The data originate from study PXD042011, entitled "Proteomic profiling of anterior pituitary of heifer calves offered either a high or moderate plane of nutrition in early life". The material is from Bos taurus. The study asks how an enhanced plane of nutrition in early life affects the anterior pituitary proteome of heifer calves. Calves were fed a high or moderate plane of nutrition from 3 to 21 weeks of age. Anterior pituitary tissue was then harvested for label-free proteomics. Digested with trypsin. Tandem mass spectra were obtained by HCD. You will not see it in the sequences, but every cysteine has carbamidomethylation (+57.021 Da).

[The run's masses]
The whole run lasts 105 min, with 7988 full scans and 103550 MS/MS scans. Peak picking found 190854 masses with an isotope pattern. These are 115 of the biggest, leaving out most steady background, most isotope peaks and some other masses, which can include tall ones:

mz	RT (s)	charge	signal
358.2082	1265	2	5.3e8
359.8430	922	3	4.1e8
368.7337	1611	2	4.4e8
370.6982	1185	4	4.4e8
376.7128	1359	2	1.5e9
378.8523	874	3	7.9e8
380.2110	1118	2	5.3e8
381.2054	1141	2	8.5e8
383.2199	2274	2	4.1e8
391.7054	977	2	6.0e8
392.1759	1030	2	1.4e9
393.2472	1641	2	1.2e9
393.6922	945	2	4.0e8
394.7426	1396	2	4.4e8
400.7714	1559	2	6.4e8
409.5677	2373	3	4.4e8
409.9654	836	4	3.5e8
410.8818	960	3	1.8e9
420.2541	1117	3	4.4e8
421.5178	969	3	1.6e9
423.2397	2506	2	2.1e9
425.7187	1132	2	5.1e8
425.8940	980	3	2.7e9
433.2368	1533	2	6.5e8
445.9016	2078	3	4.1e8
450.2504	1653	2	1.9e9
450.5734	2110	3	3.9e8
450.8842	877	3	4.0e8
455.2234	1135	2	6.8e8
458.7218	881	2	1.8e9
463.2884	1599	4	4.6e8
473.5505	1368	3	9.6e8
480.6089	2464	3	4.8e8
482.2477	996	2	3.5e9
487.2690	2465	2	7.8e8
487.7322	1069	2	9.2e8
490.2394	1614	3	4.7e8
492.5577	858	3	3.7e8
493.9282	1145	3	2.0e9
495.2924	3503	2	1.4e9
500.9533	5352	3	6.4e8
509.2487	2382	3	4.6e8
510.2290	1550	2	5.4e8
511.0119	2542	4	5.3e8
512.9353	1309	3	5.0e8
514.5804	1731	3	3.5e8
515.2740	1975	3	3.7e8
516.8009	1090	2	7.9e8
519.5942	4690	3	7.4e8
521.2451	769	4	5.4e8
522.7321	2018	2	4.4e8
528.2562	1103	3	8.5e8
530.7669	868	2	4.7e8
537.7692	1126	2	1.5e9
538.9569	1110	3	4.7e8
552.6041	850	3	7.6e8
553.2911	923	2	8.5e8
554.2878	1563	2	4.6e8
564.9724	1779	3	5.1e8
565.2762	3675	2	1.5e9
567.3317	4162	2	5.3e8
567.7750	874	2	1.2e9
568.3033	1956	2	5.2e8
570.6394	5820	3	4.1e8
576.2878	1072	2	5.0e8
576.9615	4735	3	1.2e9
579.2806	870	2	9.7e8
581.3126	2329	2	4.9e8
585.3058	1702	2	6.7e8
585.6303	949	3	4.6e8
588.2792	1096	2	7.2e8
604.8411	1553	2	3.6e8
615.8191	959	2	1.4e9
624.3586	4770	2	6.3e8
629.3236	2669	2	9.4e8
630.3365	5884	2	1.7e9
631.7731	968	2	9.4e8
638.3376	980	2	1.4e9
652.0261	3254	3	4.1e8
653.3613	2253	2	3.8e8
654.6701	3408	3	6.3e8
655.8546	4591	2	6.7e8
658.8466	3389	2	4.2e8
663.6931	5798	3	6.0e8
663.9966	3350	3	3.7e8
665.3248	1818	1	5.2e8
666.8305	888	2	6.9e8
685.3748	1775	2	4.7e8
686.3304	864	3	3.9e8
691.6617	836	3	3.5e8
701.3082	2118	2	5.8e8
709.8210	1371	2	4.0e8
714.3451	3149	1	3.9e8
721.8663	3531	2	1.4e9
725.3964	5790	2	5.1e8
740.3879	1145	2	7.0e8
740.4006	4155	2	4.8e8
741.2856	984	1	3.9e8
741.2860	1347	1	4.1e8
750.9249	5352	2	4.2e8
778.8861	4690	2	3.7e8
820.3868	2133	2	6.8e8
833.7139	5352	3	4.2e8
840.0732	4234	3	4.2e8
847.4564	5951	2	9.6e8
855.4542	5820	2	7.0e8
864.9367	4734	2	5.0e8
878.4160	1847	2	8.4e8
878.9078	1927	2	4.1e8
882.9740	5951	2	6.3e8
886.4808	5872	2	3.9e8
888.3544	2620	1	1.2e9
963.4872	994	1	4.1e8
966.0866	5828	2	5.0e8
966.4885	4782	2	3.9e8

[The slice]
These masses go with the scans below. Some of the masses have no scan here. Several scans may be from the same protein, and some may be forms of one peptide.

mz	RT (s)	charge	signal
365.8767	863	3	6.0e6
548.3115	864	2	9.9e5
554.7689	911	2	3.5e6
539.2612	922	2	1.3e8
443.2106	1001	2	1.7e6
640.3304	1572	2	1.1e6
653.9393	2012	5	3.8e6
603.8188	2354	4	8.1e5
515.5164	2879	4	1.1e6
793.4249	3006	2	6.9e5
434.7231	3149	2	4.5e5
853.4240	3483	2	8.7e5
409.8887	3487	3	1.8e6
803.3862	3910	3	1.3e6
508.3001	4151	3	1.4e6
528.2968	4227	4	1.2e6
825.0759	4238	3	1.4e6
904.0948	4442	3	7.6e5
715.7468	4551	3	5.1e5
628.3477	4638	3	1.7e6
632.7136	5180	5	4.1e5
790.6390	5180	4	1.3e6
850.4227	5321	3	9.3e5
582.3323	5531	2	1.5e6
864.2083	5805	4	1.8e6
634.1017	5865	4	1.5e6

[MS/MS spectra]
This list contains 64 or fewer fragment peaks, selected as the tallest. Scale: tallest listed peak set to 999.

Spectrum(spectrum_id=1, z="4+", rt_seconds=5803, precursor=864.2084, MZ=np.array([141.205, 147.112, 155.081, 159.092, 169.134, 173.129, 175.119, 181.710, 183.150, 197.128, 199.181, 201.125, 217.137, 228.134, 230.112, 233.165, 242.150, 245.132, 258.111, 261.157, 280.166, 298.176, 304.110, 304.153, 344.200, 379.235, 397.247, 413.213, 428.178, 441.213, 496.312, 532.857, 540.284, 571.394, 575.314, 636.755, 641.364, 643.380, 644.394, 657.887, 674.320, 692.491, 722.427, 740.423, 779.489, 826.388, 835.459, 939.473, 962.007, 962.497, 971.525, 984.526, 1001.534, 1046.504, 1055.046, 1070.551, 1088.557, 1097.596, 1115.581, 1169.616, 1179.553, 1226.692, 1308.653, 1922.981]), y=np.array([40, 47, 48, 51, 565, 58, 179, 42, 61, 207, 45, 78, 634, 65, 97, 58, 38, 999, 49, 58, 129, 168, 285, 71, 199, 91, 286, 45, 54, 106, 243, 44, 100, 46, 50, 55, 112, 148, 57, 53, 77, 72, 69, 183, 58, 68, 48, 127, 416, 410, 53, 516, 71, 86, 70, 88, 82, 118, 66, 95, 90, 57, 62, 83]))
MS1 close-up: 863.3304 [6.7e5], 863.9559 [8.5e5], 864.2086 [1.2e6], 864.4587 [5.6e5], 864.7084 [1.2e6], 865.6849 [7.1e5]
Top hit: LMVPVTVVFTQESVPLDDQEKLPFTVVHER via the M+1 peak
ID confidence: strong, 90%
From: GPI-anchor transamidase component PIGS (PIGS, Q3SZL5)
Peak assignments:
245.13: b2
217.14: a2
169.13: internal VP-28
984.53: y8
962.01: y16^2+
496.31: internal PVTVV
197.13: internal VP
344.20: b3
740.42: b7
175.12: y1
298.18: internal PVT
643.38: internal PVTVVF
280.17: internal PVT-18
1097.60: y9
641.36: b6
441.21: y3
540.28: y4
230.11: internal TQ
1169.62: b21-18^2+
1922.98: y16
1055.05: y18^2+
722.43: b7-18

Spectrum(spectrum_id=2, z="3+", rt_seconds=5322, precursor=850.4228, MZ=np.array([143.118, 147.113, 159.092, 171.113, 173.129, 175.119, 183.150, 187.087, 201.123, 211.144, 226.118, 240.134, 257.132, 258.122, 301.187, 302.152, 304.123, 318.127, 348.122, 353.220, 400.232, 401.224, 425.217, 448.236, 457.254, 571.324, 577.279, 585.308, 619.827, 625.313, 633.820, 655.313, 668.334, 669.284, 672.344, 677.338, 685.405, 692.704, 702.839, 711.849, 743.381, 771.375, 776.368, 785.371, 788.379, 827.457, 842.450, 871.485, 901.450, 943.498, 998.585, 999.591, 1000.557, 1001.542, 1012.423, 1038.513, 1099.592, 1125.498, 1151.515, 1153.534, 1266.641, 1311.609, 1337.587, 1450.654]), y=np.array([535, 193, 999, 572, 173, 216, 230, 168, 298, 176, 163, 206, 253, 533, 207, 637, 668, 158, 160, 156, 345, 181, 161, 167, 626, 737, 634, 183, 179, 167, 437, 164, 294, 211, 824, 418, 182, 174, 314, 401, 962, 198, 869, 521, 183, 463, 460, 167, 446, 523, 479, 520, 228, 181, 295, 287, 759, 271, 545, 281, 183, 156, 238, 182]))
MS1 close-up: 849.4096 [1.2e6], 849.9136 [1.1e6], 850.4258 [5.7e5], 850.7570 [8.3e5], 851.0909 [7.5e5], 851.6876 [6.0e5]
Top hit: SNPNHIIEDMWLGVTVASQGPAGR
ID confidence: strong, 90%
From: Integrin alpha-3 (ITGA3, F1MMS9)
Peak assignments:
159.09: immonium W
743.38: y8
672.34: y7
1099.59: y12
457.25: y5
1151.52: b10
943.50: y10
842.45: y9
400.23: y4
1038.51: b19-17^2+
1337.59: b11
175.12: y1
585.31: y6
655.31: y7-17
226.12: internal GPA

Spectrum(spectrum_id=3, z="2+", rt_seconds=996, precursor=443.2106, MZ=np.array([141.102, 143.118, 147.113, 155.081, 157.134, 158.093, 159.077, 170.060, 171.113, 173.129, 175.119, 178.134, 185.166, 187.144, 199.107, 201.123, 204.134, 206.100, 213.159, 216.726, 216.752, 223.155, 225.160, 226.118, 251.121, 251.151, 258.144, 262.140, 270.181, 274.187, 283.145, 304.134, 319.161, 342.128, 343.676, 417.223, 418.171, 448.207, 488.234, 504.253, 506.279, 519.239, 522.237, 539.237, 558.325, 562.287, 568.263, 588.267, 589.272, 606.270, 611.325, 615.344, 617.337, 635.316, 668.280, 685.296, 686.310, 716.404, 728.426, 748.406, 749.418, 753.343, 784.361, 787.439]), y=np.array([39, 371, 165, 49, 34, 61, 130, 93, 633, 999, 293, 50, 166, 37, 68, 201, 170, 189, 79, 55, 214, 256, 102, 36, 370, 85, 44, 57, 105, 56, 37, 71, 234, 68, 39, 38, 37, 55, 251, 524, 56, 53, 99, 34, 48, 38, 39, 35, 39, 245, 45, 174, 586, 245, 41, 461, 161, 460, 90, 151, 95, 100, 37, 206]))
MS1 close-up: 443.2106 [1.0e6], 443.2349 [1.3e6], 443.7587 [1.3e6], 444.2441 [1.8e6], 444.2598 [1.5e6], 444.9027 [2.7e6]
Top hit: TVYSMER
ID confidence: strong, 90%
From: LIM domain and actin binding 1 (LIMA1, A0A3Q1MSV9)
Peak assignments:
173.13: a2
685.30: y5
175.12: y1
201.12: b2
522.24: y4
158.09: y1-17
668.28: y5-17
418.17: y3-17
784.36: y6
Another precursor seems to contribute: VAVLSQNR/2 at m/z 443.76, with b2 171.11, b3 270.18, y3 417.22, y4 504.25, y5 617.34, y6 716.40, y7 787.44

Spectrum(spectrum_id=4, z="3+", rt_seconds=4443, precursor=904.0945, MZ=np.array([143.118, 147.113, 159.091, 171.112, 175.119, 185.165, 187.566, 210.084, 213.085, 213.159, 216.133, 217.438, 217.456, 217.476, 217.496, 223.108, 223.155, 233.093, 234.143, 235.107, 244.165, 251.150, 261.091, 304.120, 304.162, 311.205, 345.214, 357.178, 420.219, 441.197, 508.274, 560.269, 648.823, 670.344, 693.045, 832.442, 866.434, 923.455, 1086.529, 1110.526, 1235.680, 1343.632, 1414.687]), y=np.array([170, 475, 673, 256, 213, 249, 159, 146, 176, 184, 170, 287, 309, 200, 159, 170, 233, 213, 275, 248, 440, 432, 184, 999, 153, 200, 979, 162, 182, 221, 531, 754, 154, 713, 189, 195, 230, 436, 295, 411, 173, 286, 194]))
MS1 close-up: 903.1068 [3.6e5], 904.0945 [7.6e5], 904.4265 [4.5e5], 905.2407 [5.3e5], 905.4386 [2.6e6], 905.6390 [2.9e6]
Top hit: ARQWQPDVEWAEQYGGAVMYPTK
ID confidence: strong, 90%
From: NADH dehydrogenase [ubiquinone] iron-sulfur protein 2, mitochondrial (NDUFS2, P17694)
Peak assignments:
345.21: y3
670.34: b5
159.09: immonium W
508.27: y4
147.11: y1
923.46: y9
1110.53: b9
1086.53: y10
1343.63: y12
866.43: y8
441.20: internal PDVE
1414.69: y13

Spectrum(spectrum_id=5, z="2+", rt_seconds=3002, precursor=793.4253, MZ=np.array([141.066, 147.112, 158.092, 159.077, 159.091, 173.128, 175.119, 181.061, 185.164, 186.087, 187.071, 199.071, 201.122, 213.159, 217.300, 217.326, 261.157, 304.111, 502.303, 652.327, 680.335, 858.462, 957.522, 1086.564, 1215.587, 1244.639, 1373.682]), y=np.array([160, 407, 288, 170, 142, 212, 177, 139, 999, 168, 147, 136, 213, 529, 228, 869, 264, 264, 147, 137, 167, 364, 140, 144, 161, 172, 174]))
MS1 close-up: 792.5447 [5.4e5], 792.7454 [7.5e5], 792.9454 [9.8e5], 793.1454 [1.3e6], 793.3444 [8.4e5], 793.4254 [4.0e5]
Top hit: VIEGTEVVQEIQNK
ID confidence: very strong, 99%
From: Phosphoinositide 3-kinase regulatory subunit 4 (PIK3R4, A6QLW1)
Peak assignments:
185.16: a2
213.16: b2
147.11: y1
858.46: y7
261.16: y2
1373.68: y12
1244.64: y11
159.08: internal GT
141.07: internal GT-18
502.30: y4
187.07: internal EG
1086.56: y9
957.52: y8

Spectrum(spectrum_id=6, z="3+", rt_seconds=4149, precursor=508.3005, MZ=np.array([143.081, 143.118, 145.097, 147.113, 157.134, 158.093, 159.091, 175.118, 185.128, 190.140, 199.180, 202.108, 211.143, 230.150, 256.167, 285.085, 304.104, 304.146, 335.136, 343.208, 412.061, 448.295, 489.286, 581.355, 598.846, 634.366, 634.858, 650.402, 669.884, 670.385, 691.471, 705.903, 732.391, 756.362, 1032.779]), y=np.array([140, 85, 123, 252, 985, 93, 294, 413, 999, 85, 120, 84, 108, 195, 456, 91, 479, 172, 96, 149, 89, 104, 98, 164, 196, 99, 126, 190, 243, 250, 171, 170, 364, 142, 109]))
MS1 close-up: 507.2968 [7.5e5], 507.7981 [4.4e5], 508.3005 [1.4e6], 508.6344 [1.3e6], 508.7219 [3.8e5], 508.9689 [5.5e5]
Top hit: LAAAWDALIVRPAR
ID confidence: strong, 90%
From: ADP-dependent glucokinase (ADPGK, A2VE47)
Peak assignments:
185.13: b2
157.13: a2
256.17: b3
175.12: y1
159.09: immonium W
670.39: y12^2+ M+1
669.88: y12^2+
598.85: y10^2+
581.36: y5-17
343.21: y3
143.08: internal AA
448.30: y8^2+
634.37: y11^2+
158.09: y1-17

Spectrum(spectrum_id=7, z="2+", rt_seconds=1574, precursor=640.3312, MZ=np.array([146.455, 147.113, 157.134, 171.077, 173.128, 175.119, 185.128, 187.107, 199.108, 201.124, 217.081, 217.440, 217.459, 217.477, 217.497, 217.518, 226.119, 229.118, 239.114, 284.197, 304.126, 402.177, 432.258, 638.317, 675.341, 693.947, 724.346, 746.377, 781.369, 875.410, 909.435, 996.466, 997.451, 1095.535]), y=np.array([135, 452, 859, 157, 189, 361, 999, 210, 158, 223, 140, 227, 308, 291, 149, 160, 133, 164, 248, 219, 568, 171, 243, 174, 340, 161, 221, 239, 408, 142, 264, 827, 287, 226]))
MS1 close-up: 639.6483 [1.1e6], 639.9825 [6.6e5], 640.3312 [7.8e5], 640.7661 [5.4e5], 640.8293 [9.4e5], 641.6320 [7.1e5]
Top hit: ALVSGAGPTDTYK
ID confidence: very strong, 99%
From: DNA repair protein XRCC4 (XRCC4, A0AAA9T4X6)
Peak assignments:
185.13: b2
157.13: a2
996.47: y10
147.11: y1
781.37: y7
909.44: y9
1095.54: y11
724.35: y6
284.20: b3
187.11: internal VS
199.11: internal PT
217.08: internal TD
226.12: internal AGP

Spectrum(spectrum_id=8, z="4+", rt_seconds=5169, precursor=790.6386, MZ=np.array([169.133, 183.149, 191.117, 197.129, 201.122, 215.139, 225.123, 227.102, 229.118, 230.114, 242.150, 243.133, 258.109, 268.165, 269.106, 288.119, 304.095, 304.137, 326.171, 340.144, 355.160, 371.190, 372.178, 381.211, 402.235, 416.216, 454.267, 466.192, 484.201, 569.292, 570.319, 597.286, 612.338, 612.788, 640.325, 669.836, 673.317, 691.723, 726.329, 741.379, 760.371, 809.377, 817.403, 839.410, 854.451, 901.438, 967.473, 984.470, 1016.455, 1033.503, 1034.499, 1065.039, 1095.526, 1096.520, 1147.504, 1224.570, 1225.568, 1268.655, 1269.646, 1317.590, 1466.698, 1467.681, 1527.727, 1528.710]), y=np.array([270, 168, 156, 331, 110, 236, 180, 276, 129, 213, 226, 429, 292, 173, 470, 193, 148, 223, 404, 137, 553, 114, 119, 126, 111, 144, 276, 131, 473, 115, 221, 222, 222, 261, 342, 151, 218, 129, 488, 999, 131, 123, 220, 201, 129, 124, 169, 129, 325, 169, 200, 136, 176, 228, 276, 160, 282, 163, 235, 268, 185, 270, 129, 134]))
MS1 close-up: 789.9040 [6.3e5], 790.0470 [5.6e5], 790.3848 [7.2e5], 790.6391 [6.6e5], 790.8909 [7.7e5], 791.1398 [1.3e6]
Top hit: MHAAYVRPGGVHQDLPLGLMDDIYEFSK
ID confidence: strong, 90%
From: NADH dehydrogenase [ubiquinone] iron-sulfur protein 2, mitochondrial (NDUFS2, P17694)
Peak assignments:
269.11: b2
1016.46: y8
1147.50: y9
1317.59: y11
673.32: b6
340.14: b3
760.37: b14^2+
1527.73: y13
381.21: y3
901.44: y7

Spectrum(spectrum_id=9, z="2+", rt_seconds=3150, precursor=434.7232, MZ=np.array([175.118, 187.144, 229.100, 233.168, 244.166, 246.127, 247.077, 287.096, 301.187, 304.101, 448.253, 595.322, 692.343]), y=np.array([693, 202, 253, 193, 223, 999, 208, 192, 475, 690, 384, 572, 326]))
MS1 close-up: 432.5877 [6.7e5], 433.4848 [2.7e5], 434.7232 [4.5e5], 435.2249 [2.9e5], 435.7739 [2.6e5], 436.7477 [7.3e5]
Top hit: CLFFGPK
ID confidence: very strong, 99%
From: GPI-anchor transamidase component PIGS (PIGS, Q3SZL5)
Peak assignments:
246.13: a2
595.32: y5
301.19: y3
448.25: y4
244.17: y2

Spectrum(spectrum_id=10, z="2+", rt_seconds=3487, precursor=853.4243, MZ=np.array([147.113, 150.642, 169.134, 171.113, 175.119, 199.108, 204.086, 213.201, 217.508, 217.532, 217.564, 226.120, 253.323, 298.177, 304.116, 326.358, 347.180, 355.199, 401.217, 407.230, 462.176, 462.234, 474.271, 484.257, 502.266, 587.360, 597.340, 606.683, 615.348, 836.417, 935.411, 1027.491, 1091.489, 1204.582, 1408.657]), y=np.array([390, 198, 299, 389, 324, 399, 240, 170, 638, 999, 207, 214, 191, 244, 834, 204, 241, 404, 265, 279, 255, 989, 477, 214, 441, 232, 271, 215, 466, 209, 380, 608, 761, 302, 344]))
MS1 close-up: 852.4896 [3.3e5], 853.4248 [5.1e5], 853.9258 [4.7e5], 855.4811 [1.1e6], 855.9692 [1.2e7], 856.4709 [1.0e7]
Top hit: TPVGFIGVGNMGNPM[+15.9949]AK
ID confidence: strong, 95%
From: 3-hydroxyisobutyrate dehydrogenase, mitochondrial (HIBADH, Q2HJD7)
Peak assignments:
462.23: y4
1091.49: y11
474.27: a5
615.35: b6
502.27: b5
355.20: b4
199.11: b2
147.11: y1
171.11: a2
935.41: y9
1408.66: y14
1204.58: y12
597.34: b6-18
401.22: internal PVGF
298.18: b3
484.26: b5-18

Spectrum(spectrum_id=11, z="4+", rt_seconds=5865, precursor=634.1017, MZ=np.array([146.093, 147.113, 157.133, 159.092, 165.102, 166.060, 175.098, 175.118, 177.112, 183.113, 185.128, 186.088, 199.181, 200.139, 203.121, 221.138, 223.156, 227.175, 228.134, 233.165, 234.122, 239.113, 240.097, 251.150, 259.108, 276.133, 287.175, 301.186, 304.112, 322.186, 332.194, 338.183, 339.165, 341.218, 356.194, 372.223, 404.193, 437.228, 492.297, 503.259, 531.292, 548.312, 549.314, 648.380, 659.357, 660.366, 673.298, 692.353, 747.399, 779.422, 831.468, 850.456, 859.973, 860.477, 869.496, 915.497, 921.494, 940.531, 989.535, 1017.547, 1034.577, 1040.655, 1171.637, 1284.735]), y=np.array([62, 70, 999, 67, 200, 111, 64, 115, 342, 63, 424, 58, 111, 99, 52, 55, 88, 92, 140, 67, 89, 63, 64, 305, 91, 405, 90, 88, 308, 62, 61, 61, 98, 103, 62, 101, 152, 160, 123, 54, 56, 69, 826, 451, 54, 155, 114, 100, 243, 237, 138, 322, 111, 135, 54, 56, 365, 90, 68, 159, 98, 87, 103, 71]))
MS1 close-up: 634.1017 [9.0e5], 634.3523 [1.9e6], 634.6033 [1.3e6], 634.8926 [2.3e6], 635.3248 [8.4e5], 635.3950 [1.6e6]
Top hit: ALFQQVQPTHVIHLAAMVGGLFR
ID confidence: very strong, 99%
From: GDP-L-fucose synthase (GFUS, A0A3Q1M2A1)
Peak assignments:
157.13: a2
549.31: y5
648.38: y6
185.13: b2
276.13: internal FQ
921.49: y9
850.46: y8
251.15: internal IH
779.42: y7
1017.55: y10-17
404.19: internal FQQ
228.13: internal QV
492.30: y4
175.12: y1
859.97: y16^2+
1171.64: y11
200.14: internal QV-28
1034.58: y10
223.16: internal IH-28
1284.74: y12
239.11: internal TH
356.19: internal QQV
322.19: y2
338.18: internal THV
332.19: b3
915.50: y17-17^2+
503.26: internal FQQV
Another precursor seems to contribute: NMADQIIQEISGQIQSK/3 at m/z 634.99, with y1 147.11, y6 660.37, b6 673.30, y7 747.40, y8 860.48

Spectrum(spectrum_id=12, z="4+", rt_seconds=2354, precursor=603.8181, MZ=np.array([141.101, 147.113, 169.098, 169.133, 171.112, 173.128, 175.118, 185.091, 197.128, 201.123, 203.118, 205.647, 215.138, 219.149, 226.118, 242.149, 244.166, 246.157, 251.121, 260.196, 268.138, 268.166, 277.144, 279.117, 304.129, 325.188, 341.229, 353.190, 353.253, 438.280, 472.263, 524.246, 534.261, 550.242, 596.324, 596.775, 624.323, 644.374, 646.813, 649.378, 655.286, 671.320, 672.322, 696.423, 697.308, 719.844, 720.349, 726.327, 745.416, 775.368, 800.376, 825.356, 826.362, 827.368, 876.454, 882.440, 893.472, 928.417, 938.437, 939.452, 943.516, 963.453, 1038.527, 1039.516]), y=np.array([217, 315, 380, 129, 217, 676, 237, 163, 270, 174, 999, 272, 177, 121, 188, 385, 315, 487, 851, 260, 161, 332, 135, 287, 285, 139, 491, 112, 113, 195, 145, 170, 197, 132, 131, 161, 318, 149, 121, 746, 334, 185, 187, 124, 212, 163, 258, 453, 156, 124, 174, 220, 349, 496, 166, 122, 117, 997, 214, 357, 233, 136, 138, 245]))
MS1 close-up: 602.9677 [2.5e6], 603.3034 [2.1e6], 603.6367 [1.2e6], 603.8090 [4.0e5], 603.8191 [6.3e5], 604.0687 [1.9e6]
Top hit: LRAPPNPTLEHFYMTSGKQPK
ID confidence: very strong, 99%
From: Ceramide synthase 2 (CERS2, Q3ZBF8)
Peak assignments:
649.38: b6
341.23: b3
242.15: y4-17^2+
939.45: y16^2+
268.17: b5^2+
147.11: y1
244.17: y2
1039.52: y9
943.52: b9-17
438.28: b4
876.45: y8
745.42: y7
644.37: y6
472.26: b9-17^2+
325.19: b6^2+
882.44: y15^2+
Another precursor seems to contribute: FMTTAMYDAR/2 at m/z 603.77, with y1 175.12, y2 246.16, b2 279.12, y4 524.25, y5 655.29, y7 827.37, y8 928.42

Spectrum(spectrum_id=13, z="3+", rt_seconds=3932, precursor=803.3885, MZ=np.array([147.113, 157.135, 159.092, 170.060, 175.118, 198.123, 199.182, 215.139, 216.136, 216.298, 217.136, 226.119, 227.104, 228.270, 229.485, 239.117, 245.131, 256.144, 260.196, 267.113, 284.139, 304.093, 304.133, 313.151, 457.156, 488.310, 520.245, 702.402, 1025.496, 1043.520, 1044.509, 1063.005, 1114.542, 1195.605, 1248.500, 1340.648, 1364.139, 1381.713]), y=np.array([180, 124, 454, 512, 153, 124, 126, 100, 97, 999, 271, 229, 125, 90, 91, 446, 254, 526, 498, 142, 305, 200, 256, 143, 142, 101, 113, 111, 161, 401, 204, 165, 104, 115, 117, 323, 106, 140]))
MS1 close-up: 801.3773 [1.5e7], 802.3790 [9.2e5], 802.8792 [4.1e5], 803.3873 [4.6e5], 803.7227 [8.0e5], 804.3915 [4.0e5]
Top hit: WPPEDDISKPEAPEDVDLDLK
ID confidence: strong, 90%
From: LIM domain and actin binding 1 (LIMA1, A0A3Q1MSV9)
Peak assignments:
256.14: a2
260.20: y2
159.09: immonium W
1043.52: y9
1340.65: y12
284.14: b2
147.11: y1
1063.01: y19^2+
1025.50: y9-18
457.16: internal PEDD
702.40: y6
1114.54: y10
488.31: y4

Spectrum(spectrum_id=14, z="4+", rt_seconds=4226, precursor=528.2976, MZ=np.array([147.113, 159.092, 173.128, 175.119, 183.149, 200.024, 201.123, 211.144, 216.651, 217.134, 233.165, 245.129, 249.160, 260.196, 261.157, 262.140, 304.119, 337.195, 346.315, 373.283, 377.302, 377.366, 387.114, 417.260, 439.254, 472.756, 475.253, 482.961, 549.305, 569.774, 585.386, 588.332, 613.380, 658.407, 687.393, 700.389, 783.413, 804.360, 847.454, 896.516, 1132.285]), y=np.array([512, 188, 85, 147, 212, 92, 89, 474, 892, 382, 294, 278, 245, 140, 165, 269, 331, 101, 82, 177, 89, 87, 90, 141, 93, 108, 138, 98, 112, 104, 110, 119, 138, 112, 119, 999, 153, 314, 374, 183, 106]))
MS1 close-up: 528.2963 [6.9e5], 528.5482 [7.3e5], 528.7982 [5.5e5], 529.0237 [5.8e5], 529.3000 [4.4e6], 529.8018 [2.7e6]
Top hit: LFRPVSTDGQLHTLGDLLK
ID confidence: very strong, 99%
From: Autophagy protein 5 (ATG5, Q3MQ24)
Peak assignments:
147.11: y1
847.45: y16^2+
233.17: a2
896.52: y8
373.28: y3
261.16: b2
783.41: b14^2+
417.26: b3
260.20: y2
613.38: b5
658.41: y6
585.39: a5

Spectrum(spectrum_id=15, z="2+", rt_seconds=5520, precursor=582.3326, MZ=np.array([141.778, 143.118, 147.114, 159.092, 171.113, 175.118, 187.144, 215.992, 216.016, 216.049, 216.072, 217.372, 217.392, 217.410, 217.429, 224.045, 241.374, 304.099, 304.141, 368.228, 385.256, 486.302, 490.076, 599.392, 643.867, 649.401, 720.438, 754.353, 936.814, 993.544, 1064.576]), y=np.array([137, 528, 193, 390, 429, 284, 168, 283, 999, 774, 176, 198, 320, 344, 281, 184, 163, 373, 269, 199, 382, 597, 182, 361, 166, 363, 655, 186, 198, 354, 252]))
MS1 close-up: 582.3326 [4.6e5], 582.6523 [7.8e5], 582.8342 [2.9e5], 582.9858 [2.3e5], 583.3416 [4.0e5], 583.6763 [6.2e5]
Top hit: VASWATLFLR
ID confidence: very strong, 99%
From: Integrin alpha-3 (ITGA3, F1MMS9)
Peak assignments:
720.44: y6
143.12: a2
171.11: b2
159.09: immonium W
649.40: y5
993.54: y8
175.12: y1
1064.58: y9

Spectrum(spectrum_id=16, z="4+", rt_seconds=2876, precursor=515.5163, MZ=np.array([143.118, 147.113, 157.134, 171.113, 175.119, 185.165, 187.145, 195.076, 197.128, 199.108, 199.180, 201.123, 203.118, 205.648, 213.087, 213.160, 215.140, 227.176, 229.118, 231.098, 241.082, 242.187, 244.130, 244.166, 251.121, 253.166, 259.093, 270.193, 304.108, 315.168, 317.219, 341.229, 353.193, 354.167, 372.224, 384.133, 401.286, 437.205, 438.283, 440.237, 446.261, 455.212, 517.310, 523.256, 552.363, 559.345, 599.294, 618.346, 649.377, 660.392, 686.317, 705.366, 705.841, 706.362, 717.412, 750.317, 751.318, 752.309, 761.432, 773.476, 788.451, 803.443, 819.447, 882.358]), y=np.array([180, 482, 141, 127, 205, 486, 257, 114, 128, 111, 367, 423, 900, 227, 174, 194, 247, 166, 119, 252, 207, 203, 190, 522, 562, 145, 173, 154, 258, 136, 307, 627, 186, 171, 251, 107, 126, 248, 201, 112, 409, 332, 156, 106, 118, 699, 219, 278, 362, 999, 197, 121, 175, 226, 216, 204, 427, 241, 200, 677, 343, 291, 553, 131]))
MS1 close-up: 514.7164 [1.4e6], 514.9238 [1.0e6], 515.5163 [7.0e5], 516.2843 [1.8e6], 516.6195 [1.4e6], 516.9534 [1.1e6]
Relative to scan 12, the neutral mass is about 353.21 Da lighter. Recurring here: scan 12's b3, b4, b6 and y1. Shifted by that mass, divided by the ion's charge: that scan's y8 to 523.26 (y5 here), y9 to 686.32 (y6 here), y15^2+ to 705.84 (y12^2+ here).
Top hit: LRAPPNPTLEHFYMTSGK
ID confidence: strong, 90%
From: Ceramide synthase 2 (CERS2, Q3ZBF8)
Peak assignments:
341.23: b3
147.11: y1
649.38: b6
438.28: b4
686.32: y6
705.84: y12^2+
270.19: b2
253.17: b2-17
523.26: y5

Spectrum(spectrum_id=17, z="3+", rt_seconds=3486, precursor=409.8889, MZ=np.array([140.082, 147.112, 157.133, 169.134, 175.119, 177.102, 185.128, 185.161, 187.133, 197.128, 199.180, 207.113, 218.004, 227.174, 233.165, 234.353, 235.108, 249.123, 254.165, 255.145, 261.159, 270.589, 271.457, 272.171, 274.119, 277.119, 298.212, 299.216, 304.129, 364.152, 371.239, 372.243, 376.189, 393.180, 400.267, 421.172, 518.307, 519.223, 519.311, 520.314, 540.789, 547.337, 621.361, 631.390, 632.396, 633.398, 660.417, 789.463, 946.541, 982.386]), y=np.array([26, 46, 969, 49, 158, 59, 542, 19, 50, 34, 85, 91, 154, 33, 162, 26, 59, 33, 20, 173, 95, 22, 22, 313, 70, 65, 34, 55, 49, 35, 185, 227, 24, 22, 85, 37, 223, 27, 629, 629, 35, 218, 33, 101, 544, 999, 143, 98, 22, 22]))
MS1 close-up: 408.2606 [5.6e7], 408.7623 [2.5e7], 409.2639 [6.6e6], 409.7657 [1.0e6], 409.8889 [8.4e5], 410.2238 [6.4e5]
Top hit: FGSFEIFKPR
ID confidence: very strong, 99%
From: Selenoprotein O (SELENOO, G3X686)
Peak assignments:
272.17: y2
547.34: y4
255.15: y2-17
175.12: y1
660.42: y5
789.46: y6
400.27: y3
274.12: b3-18
177.10: a2
540.79: y9^2+

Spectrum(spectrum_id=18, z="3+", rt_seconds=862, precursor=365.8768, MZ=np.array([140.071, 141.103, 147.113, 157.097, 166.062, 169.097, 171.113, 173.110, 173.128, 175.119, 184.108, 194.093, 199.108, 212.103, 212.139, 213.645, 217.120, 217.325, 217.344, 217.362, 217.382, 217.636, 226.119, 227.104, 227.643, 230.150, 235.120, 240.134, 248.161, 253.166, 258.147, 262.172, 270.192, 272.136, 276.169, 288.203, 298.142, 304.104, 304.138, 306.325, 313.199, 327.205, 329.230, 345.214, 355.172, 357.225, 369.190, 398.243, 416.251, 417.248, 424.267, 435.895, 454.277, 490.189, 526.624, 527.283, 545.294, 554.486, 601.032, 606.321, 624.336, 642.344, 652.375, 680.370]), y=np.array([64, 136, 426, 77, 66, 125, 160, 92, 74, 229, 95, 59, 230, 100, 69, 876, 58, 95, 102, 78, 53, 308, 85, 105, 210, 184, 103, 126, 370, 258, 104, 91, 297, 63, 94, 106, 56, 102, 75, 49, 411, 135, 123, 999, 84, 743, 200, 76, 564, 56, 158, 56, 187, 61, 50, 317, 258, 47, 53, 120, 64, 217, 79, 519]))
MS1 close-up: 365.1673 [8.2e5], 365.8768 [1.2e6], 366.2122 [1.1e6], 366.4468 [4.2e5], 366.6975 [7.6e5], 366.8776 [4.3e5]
Top hit: IRSPPEAPTK
ID confidence: very strong, 99%
From: LIM domain and actin binding 1 (LIMA1, A0A3Q1MSV9)
Peak assignments:
345.21: y3
357.23: b3
416.25: y4
680.37: b6
147.11: y1
248.16: y2
527.28: y5-18
270.19: b2
253.17: b2-17
545.29: y5
199.11: internal PT
642.34: y6
227.64: b4^2+
454.28: b4
230.15: y2-18
171.11: internal PT-28
141.10: internal AP-28
327.21: y3-18
169.10: internal AP
329.23: a3
227.10: internal PE
276.17: b5^2+
173.11: y3^2+
652.38: a6
398.24: y4-18
624.34: y6-18
298.14: internal PEA

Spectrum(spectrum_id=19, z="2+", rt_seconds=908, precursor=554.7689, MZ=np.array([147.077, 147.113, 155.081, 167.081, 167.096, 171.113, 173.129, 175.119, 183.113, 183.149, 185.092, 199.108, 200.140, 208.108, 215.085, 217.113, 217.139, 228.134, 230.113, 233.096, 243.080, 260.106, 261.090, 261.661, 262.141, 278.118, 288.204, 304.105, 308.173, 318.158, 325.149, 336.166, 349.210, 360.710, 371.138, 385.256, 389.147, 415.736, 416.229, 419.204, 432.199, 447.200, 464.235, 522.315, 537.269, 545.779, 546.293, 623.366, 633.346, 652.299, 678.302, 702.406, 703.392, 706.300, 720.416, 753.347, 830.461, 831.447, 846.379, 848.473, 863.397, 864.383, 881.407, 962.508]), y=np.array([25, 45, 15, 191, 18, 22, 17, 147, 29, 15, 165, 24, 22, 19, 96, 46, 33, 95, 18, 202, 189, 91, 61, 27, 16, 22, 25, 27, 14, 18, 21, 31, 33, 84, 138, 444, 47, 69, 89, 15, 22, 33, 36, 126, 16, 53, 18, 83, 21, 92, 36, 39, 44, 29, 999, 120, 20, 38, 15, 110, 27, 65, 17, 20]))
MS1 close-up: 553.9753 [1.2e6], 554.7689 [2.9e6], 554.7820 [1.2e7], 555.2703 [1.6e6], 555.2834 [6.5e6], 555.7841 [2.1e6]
Top hit: GAVQTGMDTTK
ID confidence: strong, 90%
From: Perilipin-4 (PLIN4, A0A3Q1LS93)
Peak assignments:
753.35: y7
228.13: b3
652.30: y6
864.38: y8-17
147.11: y1
464.24: y4
349.21: y3
863.40: y8-18
432.20: y8-18^2+
200.14: a3
881.41: y8

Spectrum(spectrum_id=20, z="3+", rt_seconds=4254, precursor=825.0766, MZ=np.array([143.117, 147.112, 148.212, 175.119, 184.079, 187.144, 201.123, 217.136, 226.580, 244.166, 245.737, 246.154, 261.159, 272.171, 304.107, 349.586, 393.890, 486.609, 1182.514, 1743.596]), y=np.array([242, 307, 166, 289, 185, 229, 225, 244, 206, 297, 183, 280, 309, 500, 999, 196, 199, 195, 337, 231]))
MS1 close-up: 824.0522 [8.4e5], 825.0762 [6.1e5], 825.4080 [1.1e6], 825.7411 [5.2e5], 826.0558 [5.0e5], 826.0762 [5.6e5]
Top hit: no peptide assigned

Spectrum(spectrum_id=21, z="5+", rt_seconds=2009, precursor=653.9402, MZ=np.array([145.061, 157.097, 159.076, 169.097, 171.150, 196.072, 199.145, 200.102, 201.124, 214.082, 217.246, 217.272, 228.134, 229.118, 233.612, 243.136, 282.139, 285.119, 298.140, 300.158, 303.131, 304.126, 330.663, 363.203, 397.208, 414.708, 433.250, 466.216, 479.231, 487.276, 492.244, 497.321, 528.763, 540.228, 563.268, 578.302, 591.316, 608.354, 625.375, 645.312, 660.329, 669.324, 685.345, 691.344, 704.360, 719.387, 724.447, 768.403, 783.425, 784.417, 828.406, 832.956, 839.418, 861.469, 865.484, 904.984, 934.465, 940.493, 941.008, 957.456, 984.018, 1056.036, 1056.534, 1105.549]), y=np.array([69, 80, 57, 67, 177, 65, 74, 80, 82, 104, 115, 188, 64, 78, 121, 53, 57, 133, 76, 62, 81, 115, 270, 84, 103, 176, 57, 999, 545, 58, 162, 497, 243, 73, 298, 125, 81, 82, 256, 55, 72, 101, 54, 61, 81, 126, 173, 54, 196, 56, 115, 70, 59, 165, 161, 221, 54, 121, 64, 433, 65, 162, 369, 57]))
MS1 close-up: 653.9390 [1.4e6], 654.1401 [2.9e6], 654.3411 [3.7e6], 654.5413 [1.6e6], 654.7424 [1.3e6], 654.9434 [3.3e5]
Top hit: HRGDPPPAEVVGSSASGVQADREELVQPRPK
ID confidence: very strong, 99%
From: LIM domain and actin binding 1 (LIMA1, A0A3Q1MSV9)
Peak assignments:
466.22: b4
479.23: b9^2+
497.32: y4
957.46: b9
1056.53: b10
563.27: b5
330.66: b6^2+
625.38: y5
528.76: b10^2+
904.98: y16^2+
783.43: y13^2+
171.15: internal VV-28
414.71: b8^2+
724.45: y6
861.47: y15^2+
1056.04: y20^2+
492.24: internal PPPAE
719.39: y12^2+
578.30: b11^2+
233.61: b4^2+
940.49: y17^2+
828.41: b8
397.21: internal PAEV
363.20: internal PPPA
608.35: y5-17
201.12: internal EV-28
591.32: internal PPPAEV
303.13: internal GSSA
704.36: y20^3+
157.10: internal VG
200.10: internal QA
229.12: internal EV
298.14: internal PAE
199.15: internal VV
660.33: b6
832.96: y14^2+
145.06: internal GS
169.10: internal PA
984.02: y18^2+
228.13: internal VQ
300.16: internal AEV
159.08: internal SA
282.14: b5^2+
243.14: internal EL

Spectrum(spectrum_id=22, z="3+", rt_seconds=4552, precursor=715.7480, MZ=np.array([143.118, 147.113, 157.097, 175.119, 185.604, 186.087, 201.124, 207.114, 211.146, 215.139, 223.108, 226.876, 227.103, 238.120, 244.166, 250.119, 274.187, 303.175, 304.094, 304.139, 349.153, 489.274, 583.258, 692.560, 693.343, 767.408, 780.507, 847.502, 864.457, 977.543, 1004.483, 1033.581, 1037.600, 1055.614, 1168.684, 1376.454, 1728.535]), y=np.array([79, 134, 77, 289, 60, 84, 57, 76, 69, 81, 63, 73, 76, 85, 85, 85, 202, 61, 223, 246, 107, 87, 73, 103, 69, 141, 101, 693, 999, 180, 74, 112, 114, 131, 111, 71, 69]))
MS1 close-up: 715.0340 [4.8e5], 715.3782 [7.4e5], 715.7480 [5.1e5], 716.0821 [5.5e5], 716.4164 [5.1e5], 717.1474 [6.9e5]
Top hit: KPTIQVLSSTILPSTYQIR
ID confidence: strong, 90%
From: Phosphoinositide 3-kinase regulatory subunit 4 (PIK3R4, A6QLW1)
Peak assignments:
864.46: y7
175.12: y1
977.54: y8
767.41: y6
1055.61: b10
1037.60: b10-18
1168.68: b11
780.51: b7
489.27: y8^2+

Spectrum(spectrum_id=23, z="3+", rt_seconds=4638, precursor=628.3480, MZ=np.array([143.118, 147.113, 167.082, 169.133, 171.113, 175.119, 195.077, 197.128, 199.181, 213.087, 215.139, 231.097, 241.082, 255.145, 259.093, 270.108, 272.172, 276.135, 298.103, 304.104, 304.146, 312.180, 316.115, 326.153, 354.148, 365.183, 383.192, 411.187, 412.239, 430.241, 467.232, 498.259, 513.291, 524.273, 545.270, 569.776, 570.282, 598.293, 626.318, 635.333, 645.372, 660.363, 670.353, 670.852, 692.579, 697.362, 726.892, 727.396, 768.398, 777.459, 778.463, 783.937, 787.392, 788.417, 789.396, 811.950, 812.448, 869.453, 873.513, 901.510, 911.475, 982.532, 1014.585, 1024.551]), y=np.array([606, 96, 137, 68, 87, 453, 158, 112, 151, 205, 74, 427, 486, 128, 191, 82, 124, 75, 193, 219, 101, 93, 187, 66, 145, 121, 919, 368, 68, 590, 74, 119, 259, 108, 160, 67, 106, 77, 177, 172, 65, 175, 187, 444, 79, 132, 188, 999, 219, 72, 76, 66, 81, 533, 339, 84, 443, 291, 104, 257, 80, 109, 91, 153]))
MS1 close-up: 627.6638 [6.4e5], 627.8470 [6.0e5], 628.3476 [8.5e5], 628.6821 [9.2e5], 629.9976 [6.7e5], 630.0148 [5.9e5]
Top hit: RWVAFQILTAVDQAHK
ID confidence: very strong, 99%
From: Phosphoinositide 3-kinase regulatory subunit 4 (PIK3R4, A6QLW1)
Peak assignments:
788.42: b6
869.45: y8
513.29: b4
901.51: b7
768.40: y7
660.36: b5
697.36: y6
982.53: y9
873.51: a7
147.11: y1
1014.59: b8
598.29: y5

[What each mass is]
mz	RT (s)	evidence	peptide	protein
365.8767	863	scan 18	IRSPPEAPTK	LIMA1
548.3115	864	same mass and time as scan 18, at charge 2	IRSPPEAPTK	LIMA1
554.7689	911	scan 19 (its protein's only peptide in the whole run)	GAVQTGMDTTK	PLIN4 (rests on one peptide)
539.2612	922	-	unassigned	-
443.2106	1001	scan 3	TVYSMER	LIMA1
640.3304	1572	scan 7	ALVSGAGPTDTYK	XRCC4
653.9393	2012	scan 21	HRGDPPPAEVVGSSASGVQADREELVQPRPK	LIMA1
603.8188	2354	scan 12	LRAPPNPTLEHFYMTSGKQPK	CERS2
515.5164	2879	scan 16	LRAPPNPTLEHFYMTSGK	CERS2
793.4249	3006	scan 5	VIEGTEVVQEIQNK	PIK3R4
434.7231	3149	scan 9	CLFFGPK	PIGS
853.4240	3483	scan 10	TPVGFIGVGNMGNPM[+15.9949]AK	HIBADH
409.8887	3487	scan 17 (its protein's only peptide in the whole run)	FGSFEIFKPR	SELENOO (rests on one peptide)
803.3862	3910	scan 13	WPPEDDISKPEAPEDVDLDLK	LIMA1
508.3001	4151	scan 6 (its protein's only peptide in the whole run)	LAAAWDALIVRPAR	ADPGK (rests on one peptide)
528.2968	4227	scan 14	LFRPVSTDGQLHTLGDLLK	ATG5
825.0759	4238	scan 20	unassigned	-
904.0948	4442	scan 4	ARQWQPDVEWAEQYGGAVMYPTK	NDUFS2
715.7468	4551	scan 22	KPTIQVLSSTILPSTYQIR	PIK3R4
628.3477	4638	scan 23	RWVAFQILTAVDQAHK	PIK3R4
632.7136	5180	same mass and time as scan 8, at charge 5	MHAAYVRPGGVHQDLPLGLMDDIYEFSK	NDUFS2
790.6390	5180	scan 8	MHAAYVRPGGVHQDLPLGLMDDIYEFSK	NDUFS2
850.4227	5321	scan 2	SNPNHIIEDMWLGVTVASQGPAGR	ITGA3
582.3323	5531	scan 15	VASWATLFLR	ITGA3
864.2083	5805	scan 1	LMVPVTVVFTQESVPLDDQEKLPFTVVHER via the M+1 peak	PIGS
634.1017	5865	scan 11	ALFQQVQPTHVIHLAAMVGGLFR	GFUS

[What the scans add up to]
- Scans 1 and 9: 2 peptides of GPI-anchor transamidase component PIGS (PIGS, Q3SZL5). These scans cover residues 61-90 and 408-414 of its 555 residues.
- Scans 2 and 15: 2 peptides of Integrin alpha-3 (ITGA3, F1MMS9). These scans cover residues 112-135 and 949-958 of its 1050 residues.
- Scans 3, 13, 18 and 21: 4 peptides of LIM domain and actin binding 1 (LIMA1, A0A3Q1MSV9). These scans cover residues 99-139, 448-454 and 608-628 of its 812 residues.
- Scans 4 and 8: 2 peptides of NADH dehydrogenase [ubiquinone] iron-sulfur protein 2, mitochondrial (NDUFS2, P17694). These scans cover residues 34-56 and 222-249 of its 463 residues.
- Scans 5, 22 and 23: 3 peptides of Phosphoinositide 3-kinase regulatory subunit 4 (PIK3R4, A6QLW1). These scans cover residues 126-141, 918-936 and 1294-1307 of its 1358 residues.
- Scans 12 and 16: 2 peptides of Ceramide synthase 2 (CERS2, Q3ZBF8). These scans cover residues 76-96 of its 380 residues.